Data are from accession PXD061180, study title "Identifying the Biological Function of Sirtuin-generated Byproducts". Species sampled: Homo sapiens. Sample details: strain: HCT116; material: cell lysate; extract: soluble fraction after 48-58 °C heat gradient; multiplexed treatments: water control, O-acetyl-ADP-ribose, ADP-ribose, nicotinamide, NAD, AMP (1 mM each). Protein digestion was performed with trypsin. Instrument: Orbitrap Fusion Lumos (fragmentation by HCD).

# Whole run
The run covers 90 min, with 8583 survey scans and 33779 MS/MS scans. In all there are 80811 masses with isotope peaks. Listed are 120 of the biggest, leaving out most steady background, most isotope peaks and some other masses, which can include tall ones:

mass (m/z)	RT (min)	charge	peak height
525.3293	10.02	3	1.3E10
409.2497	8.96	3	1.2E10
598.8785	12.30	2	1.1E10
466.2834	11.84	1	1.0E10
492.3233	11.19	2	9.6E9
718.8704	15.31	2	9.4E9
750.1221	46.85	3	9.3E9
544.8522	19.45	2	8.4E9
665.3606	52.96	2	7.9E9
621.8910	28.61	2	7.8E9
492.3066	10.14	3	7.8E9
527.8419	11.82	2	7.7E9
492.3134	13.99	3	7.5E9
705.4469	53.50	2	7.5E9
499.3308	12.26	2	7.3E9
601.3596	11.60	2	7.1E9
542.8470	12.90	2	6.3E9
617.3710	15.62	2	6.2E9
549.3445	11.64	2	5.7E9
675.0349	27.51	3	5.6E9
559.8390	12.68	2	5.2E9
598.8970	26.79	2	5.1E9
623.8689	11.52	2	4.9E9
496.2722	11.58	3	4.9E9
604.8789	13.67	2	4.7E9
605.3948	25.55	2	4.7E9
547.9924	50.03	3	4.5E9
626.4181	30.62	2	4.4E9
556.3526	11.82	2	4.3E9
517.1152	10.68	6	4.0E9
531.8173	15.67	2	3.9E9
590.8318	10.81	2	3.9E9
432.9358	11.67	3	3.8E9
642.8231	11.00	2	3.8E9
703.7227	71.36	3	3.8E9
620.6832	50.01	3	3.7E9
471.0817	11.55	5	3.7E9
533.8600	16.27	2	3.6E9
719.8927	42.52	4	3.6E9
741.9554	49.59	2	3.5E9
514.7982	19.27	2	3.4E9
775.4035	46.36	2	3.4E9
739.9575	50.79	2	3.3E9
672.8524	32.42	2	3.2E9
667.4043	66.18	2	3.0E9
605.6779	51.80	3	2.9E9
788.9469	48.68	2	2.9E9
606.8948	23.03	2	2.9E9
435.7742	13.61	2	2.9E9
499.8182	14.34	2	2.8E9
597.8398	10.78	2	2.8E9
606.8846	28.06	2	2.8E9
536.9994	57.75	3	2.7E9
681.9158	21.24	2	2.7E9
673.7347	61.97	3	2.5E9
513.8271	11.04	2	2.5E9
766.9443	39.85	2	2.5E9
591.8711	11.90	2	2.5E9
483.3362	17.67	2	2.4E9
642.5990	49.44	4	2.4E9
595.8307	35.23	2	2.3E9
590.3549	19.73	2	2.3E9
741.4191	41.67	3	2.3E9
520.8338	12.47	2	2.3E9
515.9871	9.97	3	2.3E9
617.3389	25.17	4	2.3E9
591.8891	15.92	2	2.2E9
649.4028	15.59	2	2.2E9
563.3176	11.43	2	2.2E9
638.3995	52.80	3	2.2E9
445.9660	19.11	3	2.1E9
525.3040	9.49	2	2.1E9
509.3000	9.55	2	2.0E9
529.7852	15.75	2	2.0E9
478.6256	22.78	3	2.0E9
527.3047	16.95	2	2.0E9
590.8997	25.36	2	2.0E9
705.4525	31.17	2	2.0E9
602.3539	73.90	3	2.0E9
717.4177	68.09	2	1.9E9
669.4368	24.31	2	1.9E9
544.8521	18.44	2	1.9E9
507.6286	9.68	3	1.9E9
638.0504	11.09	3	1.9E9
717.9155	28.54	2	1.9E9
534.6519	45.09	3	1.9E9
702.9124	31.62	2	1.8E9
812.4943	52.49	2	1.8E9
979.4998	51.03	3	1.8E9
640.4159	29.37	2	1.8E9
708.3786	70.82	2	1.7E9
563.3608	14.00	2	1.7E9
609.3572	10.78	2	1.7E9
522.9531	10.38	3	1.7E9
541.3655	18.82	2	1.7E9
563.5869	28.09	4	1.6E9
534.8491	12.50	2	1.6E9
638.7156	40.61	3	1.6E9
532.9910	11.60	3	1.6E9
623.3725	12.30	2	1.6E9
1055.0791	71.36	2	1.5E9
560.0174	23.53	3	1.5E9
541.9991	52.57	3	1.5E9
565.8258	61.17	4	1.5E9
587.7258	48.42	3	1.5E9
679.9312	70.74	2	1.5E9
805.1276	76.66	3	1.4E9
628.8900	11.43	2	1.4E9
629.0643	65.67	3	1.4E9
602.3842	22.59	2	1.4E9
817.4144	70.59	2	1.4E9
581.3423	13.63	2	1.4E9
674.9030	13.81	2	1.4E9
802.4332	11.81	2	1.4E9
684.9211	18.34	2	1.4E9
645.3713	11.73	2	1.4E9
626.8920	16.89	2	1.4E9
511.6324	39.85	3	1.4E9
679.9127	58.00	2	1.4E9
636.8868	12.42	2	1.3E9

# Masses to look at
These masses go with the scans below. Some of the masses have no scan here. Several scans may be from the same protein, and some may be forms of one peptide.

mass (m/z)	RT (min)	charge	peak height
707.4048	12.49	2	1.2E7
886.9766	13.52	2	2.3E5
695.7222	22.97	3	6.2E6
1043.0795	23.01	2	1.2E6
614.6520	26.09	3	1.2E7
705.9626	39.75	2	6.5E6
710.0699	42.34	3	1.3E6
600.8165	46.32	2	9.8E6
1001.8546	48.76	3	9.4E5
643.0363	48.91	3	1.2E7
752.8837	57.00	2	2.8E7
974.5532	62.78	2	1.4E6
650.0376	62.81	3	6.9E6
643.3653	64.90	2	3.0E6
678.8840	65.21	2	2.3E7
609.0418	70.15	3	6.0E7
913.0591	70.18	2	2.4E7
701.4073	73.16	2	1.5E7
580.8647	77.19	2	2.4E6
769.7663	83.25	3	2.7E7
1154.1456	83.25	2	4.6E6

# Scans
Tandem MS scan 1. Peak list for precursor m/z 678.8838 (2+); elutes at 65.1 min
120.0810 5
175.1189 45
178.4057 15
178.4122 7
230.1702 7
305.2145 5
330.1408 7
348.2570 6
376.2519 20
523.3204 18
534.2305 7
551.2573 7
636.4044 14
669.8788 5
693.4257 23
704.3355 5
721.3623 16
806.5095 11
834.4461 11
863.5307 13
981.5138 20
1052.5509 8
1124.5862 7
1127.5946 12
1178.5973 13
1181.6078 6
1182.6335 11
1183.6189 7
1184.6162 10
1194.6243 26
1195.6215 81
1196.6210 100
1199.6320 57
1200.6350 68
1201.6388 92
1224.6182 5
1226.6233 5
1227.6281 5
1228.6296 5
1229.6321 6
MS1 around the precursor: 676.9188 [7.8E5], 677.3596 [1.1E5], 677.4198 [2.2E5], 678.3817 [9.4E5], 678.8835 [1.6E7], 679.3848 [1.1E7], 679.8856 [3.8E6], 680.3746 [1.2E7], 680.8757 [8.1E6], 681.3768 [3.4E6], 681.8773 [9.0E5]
Peak assignments: 175.1189 [y1]; 551.2573 [y5]; 721.3623 [y7]; 834.4461 [y8]; 981.5138 [y9]; 376.2519 [b1]; 523.3204 [b2]; 636.4044 [b3]; 693.4257 [b4]; 806.5095 [b5]; 863.5307 [b6]; 330.1408 [y3-NH3]; 534.2305 [y5-NH3]; 704.3355 [y7-NH3]; 348.2570 [a1]; 669.8788 [precursor-H2O^2]; 120.0810 [Imm-F]; 305.2145 [intact tag]
Suggested sequence: [+304.2071]-AFIGIGFGDR (confident)

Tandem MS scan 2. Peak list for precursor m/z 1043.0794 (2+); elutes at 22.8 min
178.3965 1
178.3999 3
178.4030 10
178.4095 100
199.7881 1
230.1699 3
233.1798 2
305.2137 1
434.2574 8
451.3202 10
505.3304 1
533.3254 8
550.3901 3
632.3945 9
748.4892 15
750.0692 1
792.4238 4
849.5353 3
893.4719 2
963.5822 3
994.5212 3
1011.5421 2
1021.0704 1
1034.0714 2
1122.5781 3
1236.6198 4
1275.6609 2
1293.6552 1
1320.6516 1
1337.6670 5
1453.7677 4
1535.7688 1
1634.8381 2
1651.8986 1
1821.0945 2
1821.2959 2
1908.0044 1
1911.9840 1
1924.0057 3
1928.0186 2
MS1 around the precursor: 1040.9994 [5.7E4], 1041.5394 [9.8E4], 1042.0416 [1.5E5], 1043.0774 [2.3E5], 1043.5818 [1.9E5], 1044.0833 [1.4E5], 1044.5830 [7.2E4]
Peak assignments: 451.3202 [y1]; 550.3901 [y2]; 748.4892 [y4]; 849.5353 [y5]; 963.5822 [y6]; 1453.7677 [y10]; 1651.8986 [y12]; 434.2574 [b1]; 533.3254 [b2]; 632.3945 [b3]; 792.4238 [b4]; 893.4719 [b5]; 994.5212 [b6]; 1122.5781 [b7]; 1236.6198 [b8]; 1337.6670 [b9]; 1535.7688 [b11]; 1634.8381 [b12]; 1320.6516 [b9-NH3]; 505.3304 [a2]; 1034.0714 [precursor-H2O^2]; 305.2137 [intact tag]
Suggested sequence: [+304.2071]-EVVC[+57.0215]TTQNTPTVK[+304.2071] (confident)

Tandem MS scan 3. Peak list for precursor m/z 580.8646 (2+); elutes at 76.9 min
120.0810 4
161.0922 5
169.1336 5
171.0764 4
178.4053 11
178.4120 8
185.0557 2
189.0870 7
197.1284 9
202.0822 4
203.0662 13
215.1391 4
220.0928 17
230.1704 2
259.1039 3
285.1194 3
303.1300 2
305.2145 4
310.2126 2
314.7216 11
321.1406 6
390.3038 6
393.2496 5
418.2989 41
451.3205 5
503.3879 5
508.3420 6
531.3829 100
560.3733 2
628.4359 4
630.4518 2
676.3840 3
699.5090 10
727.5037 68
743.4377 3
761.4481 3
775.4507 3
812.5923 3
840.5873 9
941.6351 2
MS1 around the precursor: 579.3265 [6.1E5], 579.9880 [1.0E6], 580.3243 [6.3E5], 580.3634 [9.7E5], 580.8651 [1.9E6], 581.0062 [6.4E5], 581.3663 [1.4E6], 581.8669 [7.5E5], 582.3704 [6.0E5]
Peak assignments: 220.0928 [y2]; 321.1406 [y3]; 418.2989 [b1]; 531.3829 [b2]; 628.4359 [b3]; 727.5037 [b4]; 840.5873 [b5]; 941.6351 [b6]; 202.0822 [y2-H2O]; 203.0662 [y2-NH3]; 303.1300 [y3-H2O]; 390.3038 [a1]; 503.3879 [a2]; 699.5090 [a4]; 812.5923 [a5]; 161.0922 [int TS-CO]; 169.1336 [int PV-CO]; 171.0764 [int TS-H2O]; 189.0870 [int TS]; 197.1284 [int PV]; 215.1391 [int IT]; 310.2126 [int IPV]; 305.2145 [intact tag]
Suggested sequence: [+304.2071]-LIPVITSN (confident)

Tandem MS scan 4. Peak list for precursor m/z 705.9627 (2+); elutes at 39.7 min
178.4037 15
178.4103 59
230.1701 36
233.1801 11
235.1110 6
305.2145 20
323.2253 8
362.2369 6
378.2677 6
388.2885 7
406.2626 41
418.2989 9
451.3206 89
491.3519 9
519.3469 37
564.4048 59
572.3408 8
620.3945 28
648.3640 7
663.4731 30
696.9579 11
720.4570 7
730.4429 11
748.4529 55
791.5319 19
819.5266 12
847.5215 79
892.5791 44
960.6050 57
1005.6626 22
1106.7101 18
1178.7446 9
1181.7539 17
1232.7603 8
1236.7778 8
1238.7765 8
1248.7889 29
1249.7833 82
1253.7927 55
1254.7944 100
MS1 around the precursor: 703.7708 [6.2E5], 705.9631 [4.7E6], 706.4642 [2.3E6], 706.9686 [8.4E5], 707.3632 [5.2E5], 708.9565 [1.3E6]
Peak assignments: 451.3206 [y1]; 564.4048 [y2]; 663.4731 [y3]; 791.5319 [y4]; 892.5791 [y5]; 1005.6626 [y6]; 406.2626 [b1]; 519.3469 [b2]; 620.3945 [b3]; 748.4529 [b4]; 847.5215 [b5]; 960.6050 [b6]; 730.4429 [b4-H2O]; 378.2677 [a1]; 491.3519 [a2]; 720.4570 [a4]; 819.5266 [a5]; 696.9579 [precursor-H2O^2]; 305.2145 [intact tag]
Suggested sequence: [+304.2071]-TITQVIK[+304.2071] (possible) / [+304.2071]-TITQIVK[+304.2071] (unlikely)

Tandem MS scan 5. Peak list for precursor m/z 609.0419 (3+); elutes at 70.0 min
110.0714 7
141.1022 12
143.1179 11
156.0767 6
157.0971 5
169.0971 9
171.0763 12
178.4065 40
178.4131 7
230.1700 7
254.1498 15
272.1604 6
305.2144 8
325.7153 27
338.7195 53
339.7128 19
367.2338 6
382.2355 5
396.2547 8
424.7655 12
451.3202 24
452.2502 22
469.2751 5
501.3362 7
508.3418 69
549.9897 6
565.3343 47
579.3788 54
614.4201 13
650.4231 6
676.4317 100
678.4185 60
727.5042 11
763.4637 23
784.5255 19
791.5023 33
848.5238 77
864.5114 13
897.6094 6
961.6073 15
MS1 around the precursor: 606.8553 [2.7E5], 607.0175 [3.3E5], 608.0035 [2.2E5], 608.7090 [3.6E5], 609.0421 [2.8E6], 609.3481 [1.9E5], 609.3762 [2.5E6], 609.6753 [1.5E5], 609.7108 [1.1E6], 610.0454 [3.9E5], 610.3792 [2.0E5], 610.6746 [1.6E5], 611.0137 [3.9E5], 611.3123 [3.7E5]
Peak assignments: 451.3202 [y1]; 508.3418 [y2]; 579.3788 [y3]; 676.4317 [y4]; 338.7195 [y4^2]; 763.4637 [y5]; 382.2355 [y5^2]; 864.5114 [y6]; 452.2502 [b1]; 565.3343 [b2]; 678.4185 [b3]; 791.5023 [b4]; 848.5238 [b5]; 961.6073 [b6]; 501.3362 [b2-CH4SO]; 614.4201 [b3-CH4SO]; 727.5042 [b4-CH4SO]; 784.5255 [b5-CH4SO]; 897.6094 [b6-CH4SO]; 650.4231 [a3]; 141.1022 [int PA-CO]; 169.0971 [int PA]; 254.1498 [int GIT-H2O]; 272.1604 [int GIT]; 305.2144 [intact tag]
Suggested sequence: [+304.2071]-M[+15.9949]LILGITSPAGK[+304.2071] (confident)

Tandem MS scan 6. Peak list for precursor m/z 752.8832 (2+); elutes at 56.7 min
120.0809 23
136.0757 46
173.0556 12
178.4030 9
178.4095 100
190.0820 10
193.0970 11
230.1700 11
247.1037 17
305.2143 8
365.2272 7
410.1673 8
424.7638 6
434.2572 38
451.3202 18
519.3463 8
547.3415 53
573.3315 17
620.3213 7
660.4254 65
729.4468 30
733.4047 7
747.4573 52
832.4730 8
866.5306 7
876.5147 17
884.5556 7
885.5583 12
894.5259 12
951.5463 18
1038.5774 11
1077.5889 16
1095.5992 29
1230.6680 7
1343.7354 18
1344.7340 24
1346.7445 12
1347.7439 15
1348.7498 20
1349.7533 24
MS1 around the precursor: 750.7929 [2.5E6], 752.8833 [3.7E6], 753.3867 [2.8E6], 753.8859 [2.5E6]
Peak assignments: 190.0820 [y2]; 247.1037 [y3]; 410.1673 [y4]; 434.2572 [b1]; 547.3415 [b2]; 660.4254 [b3]; 747.4573 [b4]; 894.5259 [b5]; 951.5463 [b6]; 1038.5774 [b7]; 1095.5992 [b8]; 173.0556 [y2-NH3]; 729.4468 [b4-H2O]; 876.5147 [b5-H2O]; 1077.5889 [b8-H2O]; 519.3463 [a2]; 866.5306 [a5]; 120.0809 [Imm-F]; 136.0757 [Imm-Y]; 305.2143 [intact tag]
Suggested sequence: [+304.2071]-EIISFGSGYGGN (confident)

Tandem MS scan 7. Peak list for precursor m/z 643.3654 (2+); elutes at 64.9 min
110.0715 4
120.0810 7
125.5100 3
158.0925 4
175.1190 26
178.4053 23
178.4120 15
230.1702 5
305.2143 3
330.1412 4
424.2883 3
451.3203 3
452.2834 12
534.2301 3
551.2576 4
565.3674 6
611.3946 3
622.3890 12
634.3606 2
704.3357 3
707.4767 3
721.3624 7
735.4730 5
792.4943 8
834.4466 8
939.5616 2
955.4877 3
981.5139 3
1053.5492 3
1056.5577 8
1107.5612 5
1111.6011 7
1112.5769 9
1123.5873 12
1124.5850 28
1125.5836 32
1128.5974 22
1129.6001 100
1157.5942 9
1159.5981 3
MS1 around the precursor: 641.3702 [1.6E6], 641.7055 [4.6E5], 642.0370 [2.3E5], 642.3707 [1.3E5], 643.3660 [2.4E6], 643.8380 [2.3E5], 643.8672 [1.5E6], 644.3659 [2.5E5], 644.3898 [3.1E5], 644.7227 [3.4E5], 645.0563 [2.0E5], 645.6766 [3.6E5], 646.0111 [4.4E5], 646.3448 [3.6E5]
Against scan 1, the neutral mass is about 71.04 Da lighter. Recurring here: that scan's y1, y5, y7 and y8. Shifted by that mass: scan 1's b2 to 452.2834 (b1 here), b3 to 565.3674 (b2 here), b4 to 622.3890 (b3 here), b5 to 735.4730 (b4 here), b6 to 792.4943 (b5 here).
Peak assignments: 175.1190 [y1]; 551.2576 [y5]; 721.3624 [y7]; 834.4466 [y8]; 452.2834 [b1]; 565.3674 [b2]; 622.3890 [b3]; 735.4730 [b4]; 792.4943 [b5]; 939.5616 [b6]; 1111.6011 [b8]; 158.0925 [y1-NH3]; 330.1412 [y3-NH3]; 534.2301 [y5-NH3]; 704.3357 [y7-NH3]; 424.2883 [a1]; 707.4767 [a4]; 634.3606 [precursor-H2O^2]; 120.0810 [Imm-F]; 305.2143 [intact tag]
Suggested sequence: [+304.2071]-FIGIGFGDR (confident)

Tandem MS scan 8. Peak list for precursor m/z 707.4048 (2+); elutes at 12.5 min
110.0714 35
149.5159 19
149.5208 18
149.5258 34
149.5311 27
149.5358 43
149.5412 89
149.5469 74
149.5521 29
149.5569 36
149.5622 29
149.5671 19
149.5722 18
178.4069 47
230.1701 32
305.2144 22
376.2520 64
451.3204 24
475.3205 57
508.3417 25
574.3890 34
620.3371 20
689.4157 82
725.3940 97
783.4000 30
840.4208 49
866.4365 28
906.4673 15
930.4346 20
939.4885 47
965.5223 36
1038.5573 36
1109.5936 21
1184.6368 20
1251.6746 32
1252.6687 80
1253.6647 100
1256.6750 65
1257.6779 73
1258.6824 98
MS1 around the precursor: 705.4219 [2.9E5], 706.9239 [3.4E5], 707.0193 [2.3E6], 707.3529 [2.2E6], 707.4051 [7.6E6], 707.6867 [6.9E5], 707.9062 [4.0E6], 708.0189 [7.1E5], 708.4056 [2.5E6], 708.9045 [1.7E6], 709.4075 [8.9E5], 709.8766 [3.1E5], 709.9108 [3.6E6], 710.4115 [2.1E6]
Peak assignments: 451.3204 [y1]; 508.3417 [y2]; 725.3940 [y4]; 840.4208 [y5]; 939.4885 [y6]; 1038.5573 [y7]; 376.2520 [b1]; 475.3205 [b2]; 574.3890 [b3]; 689.4157 [b4]; 906.4673 [b6]; 305.2144 [intact tag]
Suggested sequence: [+304.2071]-AVVDGC[+57.0215]GK[+304.2071] (confident)

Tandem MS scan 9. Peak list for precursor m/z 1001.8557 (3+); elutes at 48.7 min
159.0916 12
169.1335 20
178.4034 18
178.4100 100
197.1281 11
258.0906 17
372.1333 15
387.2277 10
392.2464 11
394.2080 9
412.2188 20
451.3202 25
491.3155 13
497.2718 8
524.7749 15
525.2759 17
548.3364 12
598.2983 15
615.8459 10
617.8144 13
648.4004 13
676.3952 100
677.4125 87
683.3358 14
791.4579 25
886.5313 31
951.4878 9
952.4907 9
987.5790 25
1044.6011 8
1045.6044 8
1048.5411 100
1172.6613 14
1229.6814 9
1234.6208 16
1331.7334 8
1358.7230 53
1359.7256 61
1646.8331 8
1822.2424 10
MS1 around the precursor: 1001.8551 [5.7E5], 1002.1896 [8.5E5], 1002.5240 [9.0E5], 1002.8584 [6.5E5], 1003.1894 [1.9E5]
Peak assignments: 451.3202 [y1]; 677.4125 [y3]; 791.4579 [y4]; 951.4878 [y5]; 1048.5411 [y6]; 524.7749 [y6^2]; 1234.6208 [y7]; 617.8144 [y7^2]; 392.2464 [b1]; 491.3155 [b2]; 548.3364 [b3]; 676.3952 [b4]; 886.5313 [b6]; 987.5790 [b7]; 1044.6011 [b8]; 1172.6613 [b9]; 1229.6814 [b10]; 1358.7230 [b11]; 387.2277 [y4-H2O^2]; 648.4004 [a4]; 169.1335 [int PV-CO]; 197.1281 [int PV]; 258.0906 [int PC[+57.0215]]; 372.1333 [int PC[+57.0215]N]; 412.2188 [int PVSQ]; 497.2718 [int PLTGQ]; 598.2983 [int PVSQW]; 159.0916 [Imm-W]; 525.2759 [y6^2 iso1]; 952.4907 [y5 iso1]; 1045.6044 [b8 iso1]; 1359.7256 [b11 iso1]
Suggested sequence: [+304.2071]-SVGQPLTGQGEPVSQWPC[+57.0215]NPEK[+304.2071] (confident)

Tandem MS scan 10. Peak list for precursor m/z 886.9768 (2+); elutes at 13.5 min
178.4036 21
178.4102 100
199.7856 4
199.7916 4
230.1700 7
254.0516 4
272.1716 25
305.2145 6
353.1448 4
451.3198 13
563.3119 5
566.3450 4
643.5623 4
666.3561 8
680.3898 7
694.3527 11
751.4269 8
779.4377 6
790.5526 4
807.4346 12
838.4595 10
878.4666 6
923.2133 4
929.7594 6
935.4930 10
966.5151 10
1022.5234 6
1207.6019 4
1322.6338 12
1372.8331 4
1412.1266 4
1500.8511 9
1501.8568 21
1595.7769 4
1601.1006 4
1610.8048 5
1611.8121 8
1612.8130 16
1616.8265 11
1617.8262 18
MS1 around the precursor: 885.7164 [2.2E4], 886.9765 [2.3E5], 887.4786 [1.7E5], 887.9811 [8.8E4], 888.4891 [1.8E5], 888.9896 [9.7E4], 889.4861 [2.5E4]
Peak assignments: 451.3198 [y1]; 566.3450 [y2]; 680.3898 [y3]; 751.4269 [y4]; 838.4595 [y5]; 966.5151 [y6]; 563.3119 [b3]; 694.3527 [b4]; 807.4346 [b5]; 935.4930 [b6]; 1022.5234 [b7]; 1207.6019 [b9]; 1322.6338 [b10]; 666.3561 [a4]; 779.4377 [a5]; 878.4666 [precursor-NH3^2]; 305.2145 [intact tag]
Suggested sequence: [+304.2071]-SGNMIQSANDK[+304.2071] (confident)

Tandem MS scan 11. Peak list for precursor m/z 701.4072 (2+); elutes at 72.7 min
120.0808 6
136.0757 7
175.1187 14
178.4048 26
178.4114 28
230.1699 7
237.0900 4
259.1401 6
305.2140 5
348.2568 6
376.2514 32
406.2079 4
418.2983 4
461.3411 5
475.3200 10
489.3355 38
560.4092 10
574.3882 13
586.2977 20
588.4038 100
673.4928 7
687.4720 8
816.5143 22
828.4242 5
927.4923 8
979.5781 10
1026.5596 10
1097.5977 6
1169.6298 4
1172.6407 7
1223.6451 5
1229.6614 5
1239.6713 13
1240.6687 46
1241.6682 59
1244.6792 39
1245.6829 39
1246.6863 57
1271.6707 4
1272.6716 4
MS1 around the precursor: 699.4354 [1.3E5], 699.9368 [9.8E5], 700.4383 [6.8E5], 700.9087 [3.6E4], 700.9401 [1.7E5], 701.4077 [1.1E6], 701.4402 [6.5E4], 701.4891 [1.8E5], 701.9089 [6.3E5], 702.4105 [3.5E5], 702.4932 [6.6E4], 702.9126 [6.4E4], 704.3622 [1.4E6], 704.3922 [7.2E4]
Peak assignments: 175.1187 [y1]; 586.2977 [y4]; 828.4242 [y6]; 927.4923 [y7]; 1026.5596 [y8]; 376.2514 [b1]; 475.3200 [b2]; 574.3882 [b3]; 687.4720 [b4]; 816.5143 [b5]; 979.5781 [b6]; 259.1401 [y2-NH3]; 406.2079 [y3-NH3]; 348.2568 [a1]; 120.0808 [Imm-F]; 136.0757 [Imm-Y]; 305.2140 [intact tag]
Suggested sequence: [+304.2071]-AVVLEYFTR (confident)

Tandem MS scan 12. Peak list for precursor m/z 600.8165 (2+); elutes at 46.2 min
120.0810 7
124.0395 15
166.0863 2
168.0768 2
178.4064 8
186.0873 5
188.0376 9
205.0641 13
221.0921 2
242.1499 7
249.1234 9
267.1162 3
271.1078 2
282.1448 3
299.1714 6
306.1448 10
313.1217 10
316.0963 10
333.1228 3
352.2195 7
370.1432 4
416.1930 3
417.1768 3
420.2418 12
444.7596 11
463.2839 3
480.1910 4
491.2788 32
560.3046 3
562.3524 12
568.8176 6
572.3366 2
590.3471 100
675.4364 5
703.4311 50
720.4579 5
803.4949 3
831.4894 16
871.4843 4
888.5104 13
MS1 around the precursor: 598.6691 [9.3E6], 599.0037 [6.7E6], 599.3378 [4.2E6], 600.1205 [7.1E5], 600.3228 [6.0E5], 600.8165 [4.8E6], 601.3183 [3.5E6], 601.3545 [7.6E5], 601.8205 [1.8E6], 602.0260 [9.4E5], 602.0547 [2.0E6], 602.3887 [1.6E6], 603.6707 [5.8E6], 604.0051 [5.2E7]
Peak assignments: 166.0863 [y1]; 313.1217 [y2]; 370.1432 [y3]; 420.2418 [b1]; 491.2788 [b2]; 590.3471 [b3]; 703.4311 [b4]; 831.4894 [b5]; 888.5104 [b6]; 249.1234 [y2-CH4SO]; 306.1448 [y3-CH4SO]; 480.1910 [y4-H2O]; 572.3366 [b3-H2O]; 871.4843 [b6-NH3]; 463.2839 [a2]; 562.3524 [a3]; 675.4364 [a4]; 803.4949 [a5]; 568.8176 [precursor-CH4SO^2]; 186.0873 [int QG]; 205.0641 [int GM[+15.9949]]; 242.1499 [int LQ]; 299.1714 [int LQG]; 333.1228 [int QGM[+15.9949]]; 120.0810 [Imm-F]
Suggested sequence: [+304.2071]-DAVLQGM[+15.9949]F (confident)

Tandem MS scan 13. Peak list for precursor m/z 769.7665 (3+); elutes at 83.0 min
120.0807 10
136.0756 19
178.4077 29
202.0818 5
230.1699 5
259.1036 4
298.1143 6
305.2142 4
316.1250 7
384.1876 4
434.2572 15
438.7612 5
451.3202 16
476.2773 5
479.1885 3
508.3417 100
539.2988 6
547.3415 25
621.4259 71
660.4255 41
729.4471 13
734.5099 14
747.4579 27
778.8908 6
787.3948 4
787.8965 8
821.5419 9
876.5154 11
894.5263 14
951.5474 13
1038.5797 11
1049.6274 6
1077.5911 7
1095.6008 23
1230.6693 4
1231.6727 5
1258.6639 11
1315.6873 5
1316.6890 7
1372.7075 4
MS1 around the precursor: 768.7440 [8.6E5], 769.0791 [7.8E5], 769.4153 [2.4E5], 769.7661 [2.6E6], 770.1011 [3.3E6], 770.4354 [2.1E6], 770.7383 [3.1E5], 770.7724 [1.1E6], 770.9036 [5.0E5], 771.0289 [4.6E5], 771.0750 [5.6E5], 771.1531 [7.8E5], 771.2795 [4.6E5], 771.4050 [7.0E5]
Against scan 6, the neutral mass is about 802.53 Da heavier. Recurring here: that scan's b1, b2, b3, b4, b5, b6, b7 and b8. Moved by the same mass: scan 6's y3 to 1049.6274 (y8 here).
Peak assignments: 451.3202 [y1]; 508.3417 [y2]; 621.4259 [y3]; 734.5099 [y4]; 821.5419 [y5]; 1049.6274 [y8]; 434.2572 [b1]; 547.3415 [b2]; 660.4255 [b3]; 747.4579 [b4]; 894.5263 [b5]; 951.5474 [b6]; 1038.5797 [b7]; 1095.6008 [b8]; 1258.6639 [b9]; 1315.6873 [b10]; 1372.7075 [b11]; 729.4471 [b4-H2O]; 876.5154 [b5-H2O]; 1077.5911 [b8-H2O]; 1230.6693 [a9]; 202.0818 [int NS]; 259.1036 [int GNS]; 316.1250 [int GGNS]; 120.0807 [Imm-F]; 136.0756 [Imm-Y]; 305.2142 [intact tag]; 1231.6727 [a9 iso1]; 1316.6890 [b10 iso1]
Suggested sequence: [+304.2071]-EIISFGSGYGGNSLLGK[+304.2071] (confident)

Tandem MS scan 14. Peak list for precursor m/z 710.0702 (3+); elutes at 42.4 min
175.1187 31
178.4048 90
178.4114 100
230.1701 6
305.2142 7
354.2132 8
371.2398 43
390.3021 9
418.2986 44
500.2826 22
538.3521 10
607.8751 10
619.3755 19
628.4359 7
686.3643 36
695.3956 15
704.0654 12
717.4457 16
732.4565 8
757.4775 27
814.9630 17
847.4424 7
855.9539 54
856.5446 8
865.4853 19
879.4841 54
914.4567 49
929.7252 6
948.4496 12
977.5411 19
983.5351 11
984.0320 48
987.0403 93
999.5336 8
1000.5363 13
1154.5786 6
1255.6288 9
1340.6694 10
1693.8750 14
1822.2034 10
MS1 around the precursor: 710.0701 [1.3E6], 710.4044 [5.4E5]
Peak assignments: 175.1187 [y1]; 371.2398 [y3]; 500.2826 [y4]; 914.4567 [y8]; 686.3643 [y12^2]; 855.9539 [y15^2]; 418.2986 [b1]; 628.4359 [b3]; 757.4775 [b4]; 856.5446 [b5]; 607.8751 [b8^2]; 814.9630 [b12^2]; 879.4841 [b13^2]; 977.5411 [b15^2]; 354.2132 [y3-NH3]; 1154.5786 [y10-NH3]; 1255.6288 [y11-NH3]; 1693.8750 [y15-NH3]; 847.4424 [y15-NH3^2]; 390.3021 [a1]; 704.0654 [precursor-H2O^3]; 305.2142 [intact tag]
Suggested sequence: [+304.2071]-LPLEVTTRPSTEEPVR (confident)

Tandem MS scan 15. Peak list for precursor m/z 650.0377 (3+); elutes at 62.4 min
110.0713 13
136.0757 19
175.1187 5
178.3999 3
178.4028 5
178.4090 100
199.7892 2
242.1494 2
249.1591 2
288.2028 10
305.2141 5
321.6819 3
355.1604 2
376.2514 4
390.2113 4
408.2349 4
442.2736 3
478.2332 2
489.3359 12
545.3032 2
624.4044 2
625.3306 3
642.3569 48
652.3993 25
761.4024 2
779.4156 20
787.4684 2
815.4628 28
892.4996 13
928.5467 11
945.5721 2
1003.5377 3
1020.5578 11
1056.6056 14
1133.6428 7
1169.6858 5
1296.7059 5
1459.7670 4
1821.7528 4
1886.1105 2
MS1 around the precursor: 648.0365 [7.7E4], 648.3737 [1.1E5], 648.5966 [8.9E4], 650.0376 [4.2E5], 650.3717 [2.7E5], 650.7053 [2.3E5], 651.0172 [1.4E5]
Peak assignments: 175.1187 [y1]; 288.2028 [y2]; 545.3032 [y4]; 642.3569 [y5]; 321.6819 [y5^2]; 779.4156 [y6]; 390.2113 [y6^2]; 892.4996 [y7]; 1020.5578 [y8]; 1133.6428 [y9]; 1296.7059 [y10]; 1459.7670 [y11]; 376.2514 [b1]; 489.3359 [b2]; 652.3993 [b3]; 815.4628 [b4]; 928.5467 [b5]; 1056.6056 [b6]; 1169.6858 [b7]; 625.3306 [y5-NH3]; 761.4024 [y6-H2O]; 1003.5377 [y8-NH3]; 624.4044 [a3]; 787.4684 [a4]; 242.1494 [int LQ]; 355.1604 [int PQE]; 110.0713 [Imm-H]; 136.0757 [Imm-Y]; 305.2141 [intact tag]
Suggested sequence: [+304.2071]-ALYYLQIHPQELR (confident)

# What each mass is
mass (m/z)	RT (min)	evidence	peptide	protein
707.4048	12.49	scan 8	[+304.2071]-AVVDGC[+57.0215]GK[+304.2071]	GCLC
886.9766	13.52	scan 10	[+304.2071]-SGNMIQSANDK[+304.2071]	CLASP1
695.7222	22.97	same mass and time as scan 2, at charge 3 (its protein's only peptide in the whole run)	[+304.2071]-EVVC[+57.0215]TTQNTPTVK[+304.2071]	BLM (rests on one peptide)
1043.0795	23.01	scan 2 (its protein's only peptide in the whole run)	[+304.2071]-EVVC[+57.0215]TTQNTPTVK[+304.2071]	BLM (rests on one peptide)
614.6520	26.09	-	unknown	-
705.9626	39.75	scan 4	[+304.2071]-TITQVIK[+304.2071] (uncertain)	-
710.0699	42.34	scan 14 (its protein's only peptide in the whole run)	[+304.2071]-LPLEVTTRPSTEEPVR	MORC2 (rests on one peptide)
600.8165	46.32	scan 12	[+304.2071]-DAVLQGM[+15.9949]F	GCLC
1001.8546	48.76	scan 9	[+304.2071]-SVGQPLTGQGEPVSQWPC[+57.0215]NPEK[+304.2071]	PCK2
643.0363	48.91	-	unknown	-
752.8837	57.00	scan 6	[+304.2071]-EIISFGSGYGGN	PCK2 (or a close relative)
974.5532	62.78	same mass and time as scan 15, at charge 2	[+304.2071]-ALYYLQIHPQELR	DDB1
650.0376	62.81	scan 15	[+304.2071]-ALYYLQIHPQELR	DDB1
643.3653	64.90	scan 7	[+304.2071]-FIGIGFGDR	NECAP2
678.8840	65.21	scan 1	[+304.2071]-AFIGIGFGDR	NECAP2
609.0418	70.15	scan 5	[+304.2071]-M[+15.9949]LILGITSPAGK[+304.2071]	PCK2
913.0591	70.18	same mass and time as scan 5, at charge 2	[+304.2071]-M[+15.9949]LILGITSPAGK[+304.2071]	PCK2
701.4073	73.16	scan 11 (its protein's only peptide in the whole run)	[+304.2071]-AVVLEYFTR	POP4 (rests on one peptide)
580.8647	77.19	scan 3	[+304.2071]-LIPVITSN	CLASP1
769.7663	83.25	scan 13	[+304.2071]-EIISFGSGYGGNSLLGK[+304.2071]	PCK2 (or a close relative)
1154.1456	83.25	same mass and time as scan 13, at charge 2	[+304.2071]-EIISFGSGYGGNSLLGK[+304.2071]	PCK2 (or a close relative)

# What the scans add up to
- Scans 1 and 7: 2 peptides of Adaptin ear-binding coat-associated protein 2 (NECAP2, Q9NVZ3). These scans cover residues 103-112 of its 263 residues.
- Scans 3 and 10: 2 peptides of CLIP-associating protein 1 (CLASP1, Q7Z460). These scans cover residues 229-239 and 445-452 of its 1538 residues.
- Scans 5, 6, 9 and 13: 4 peptides of Phosphoenolpyruvate carboxykinase [GTP], mitochondrial (PCK2, Q16822). These scans cover residues 213-234, 245-261 and 283-294 of its 640 residues. 2 of the peptides could also come from a close relative.
- Scans 8 and 12: 2 peptides of Glutamate--cysteine ligase catalytic subunit (GCLC, P48506). These scans cover residues 477-484 and 496-503 of its 637 residues.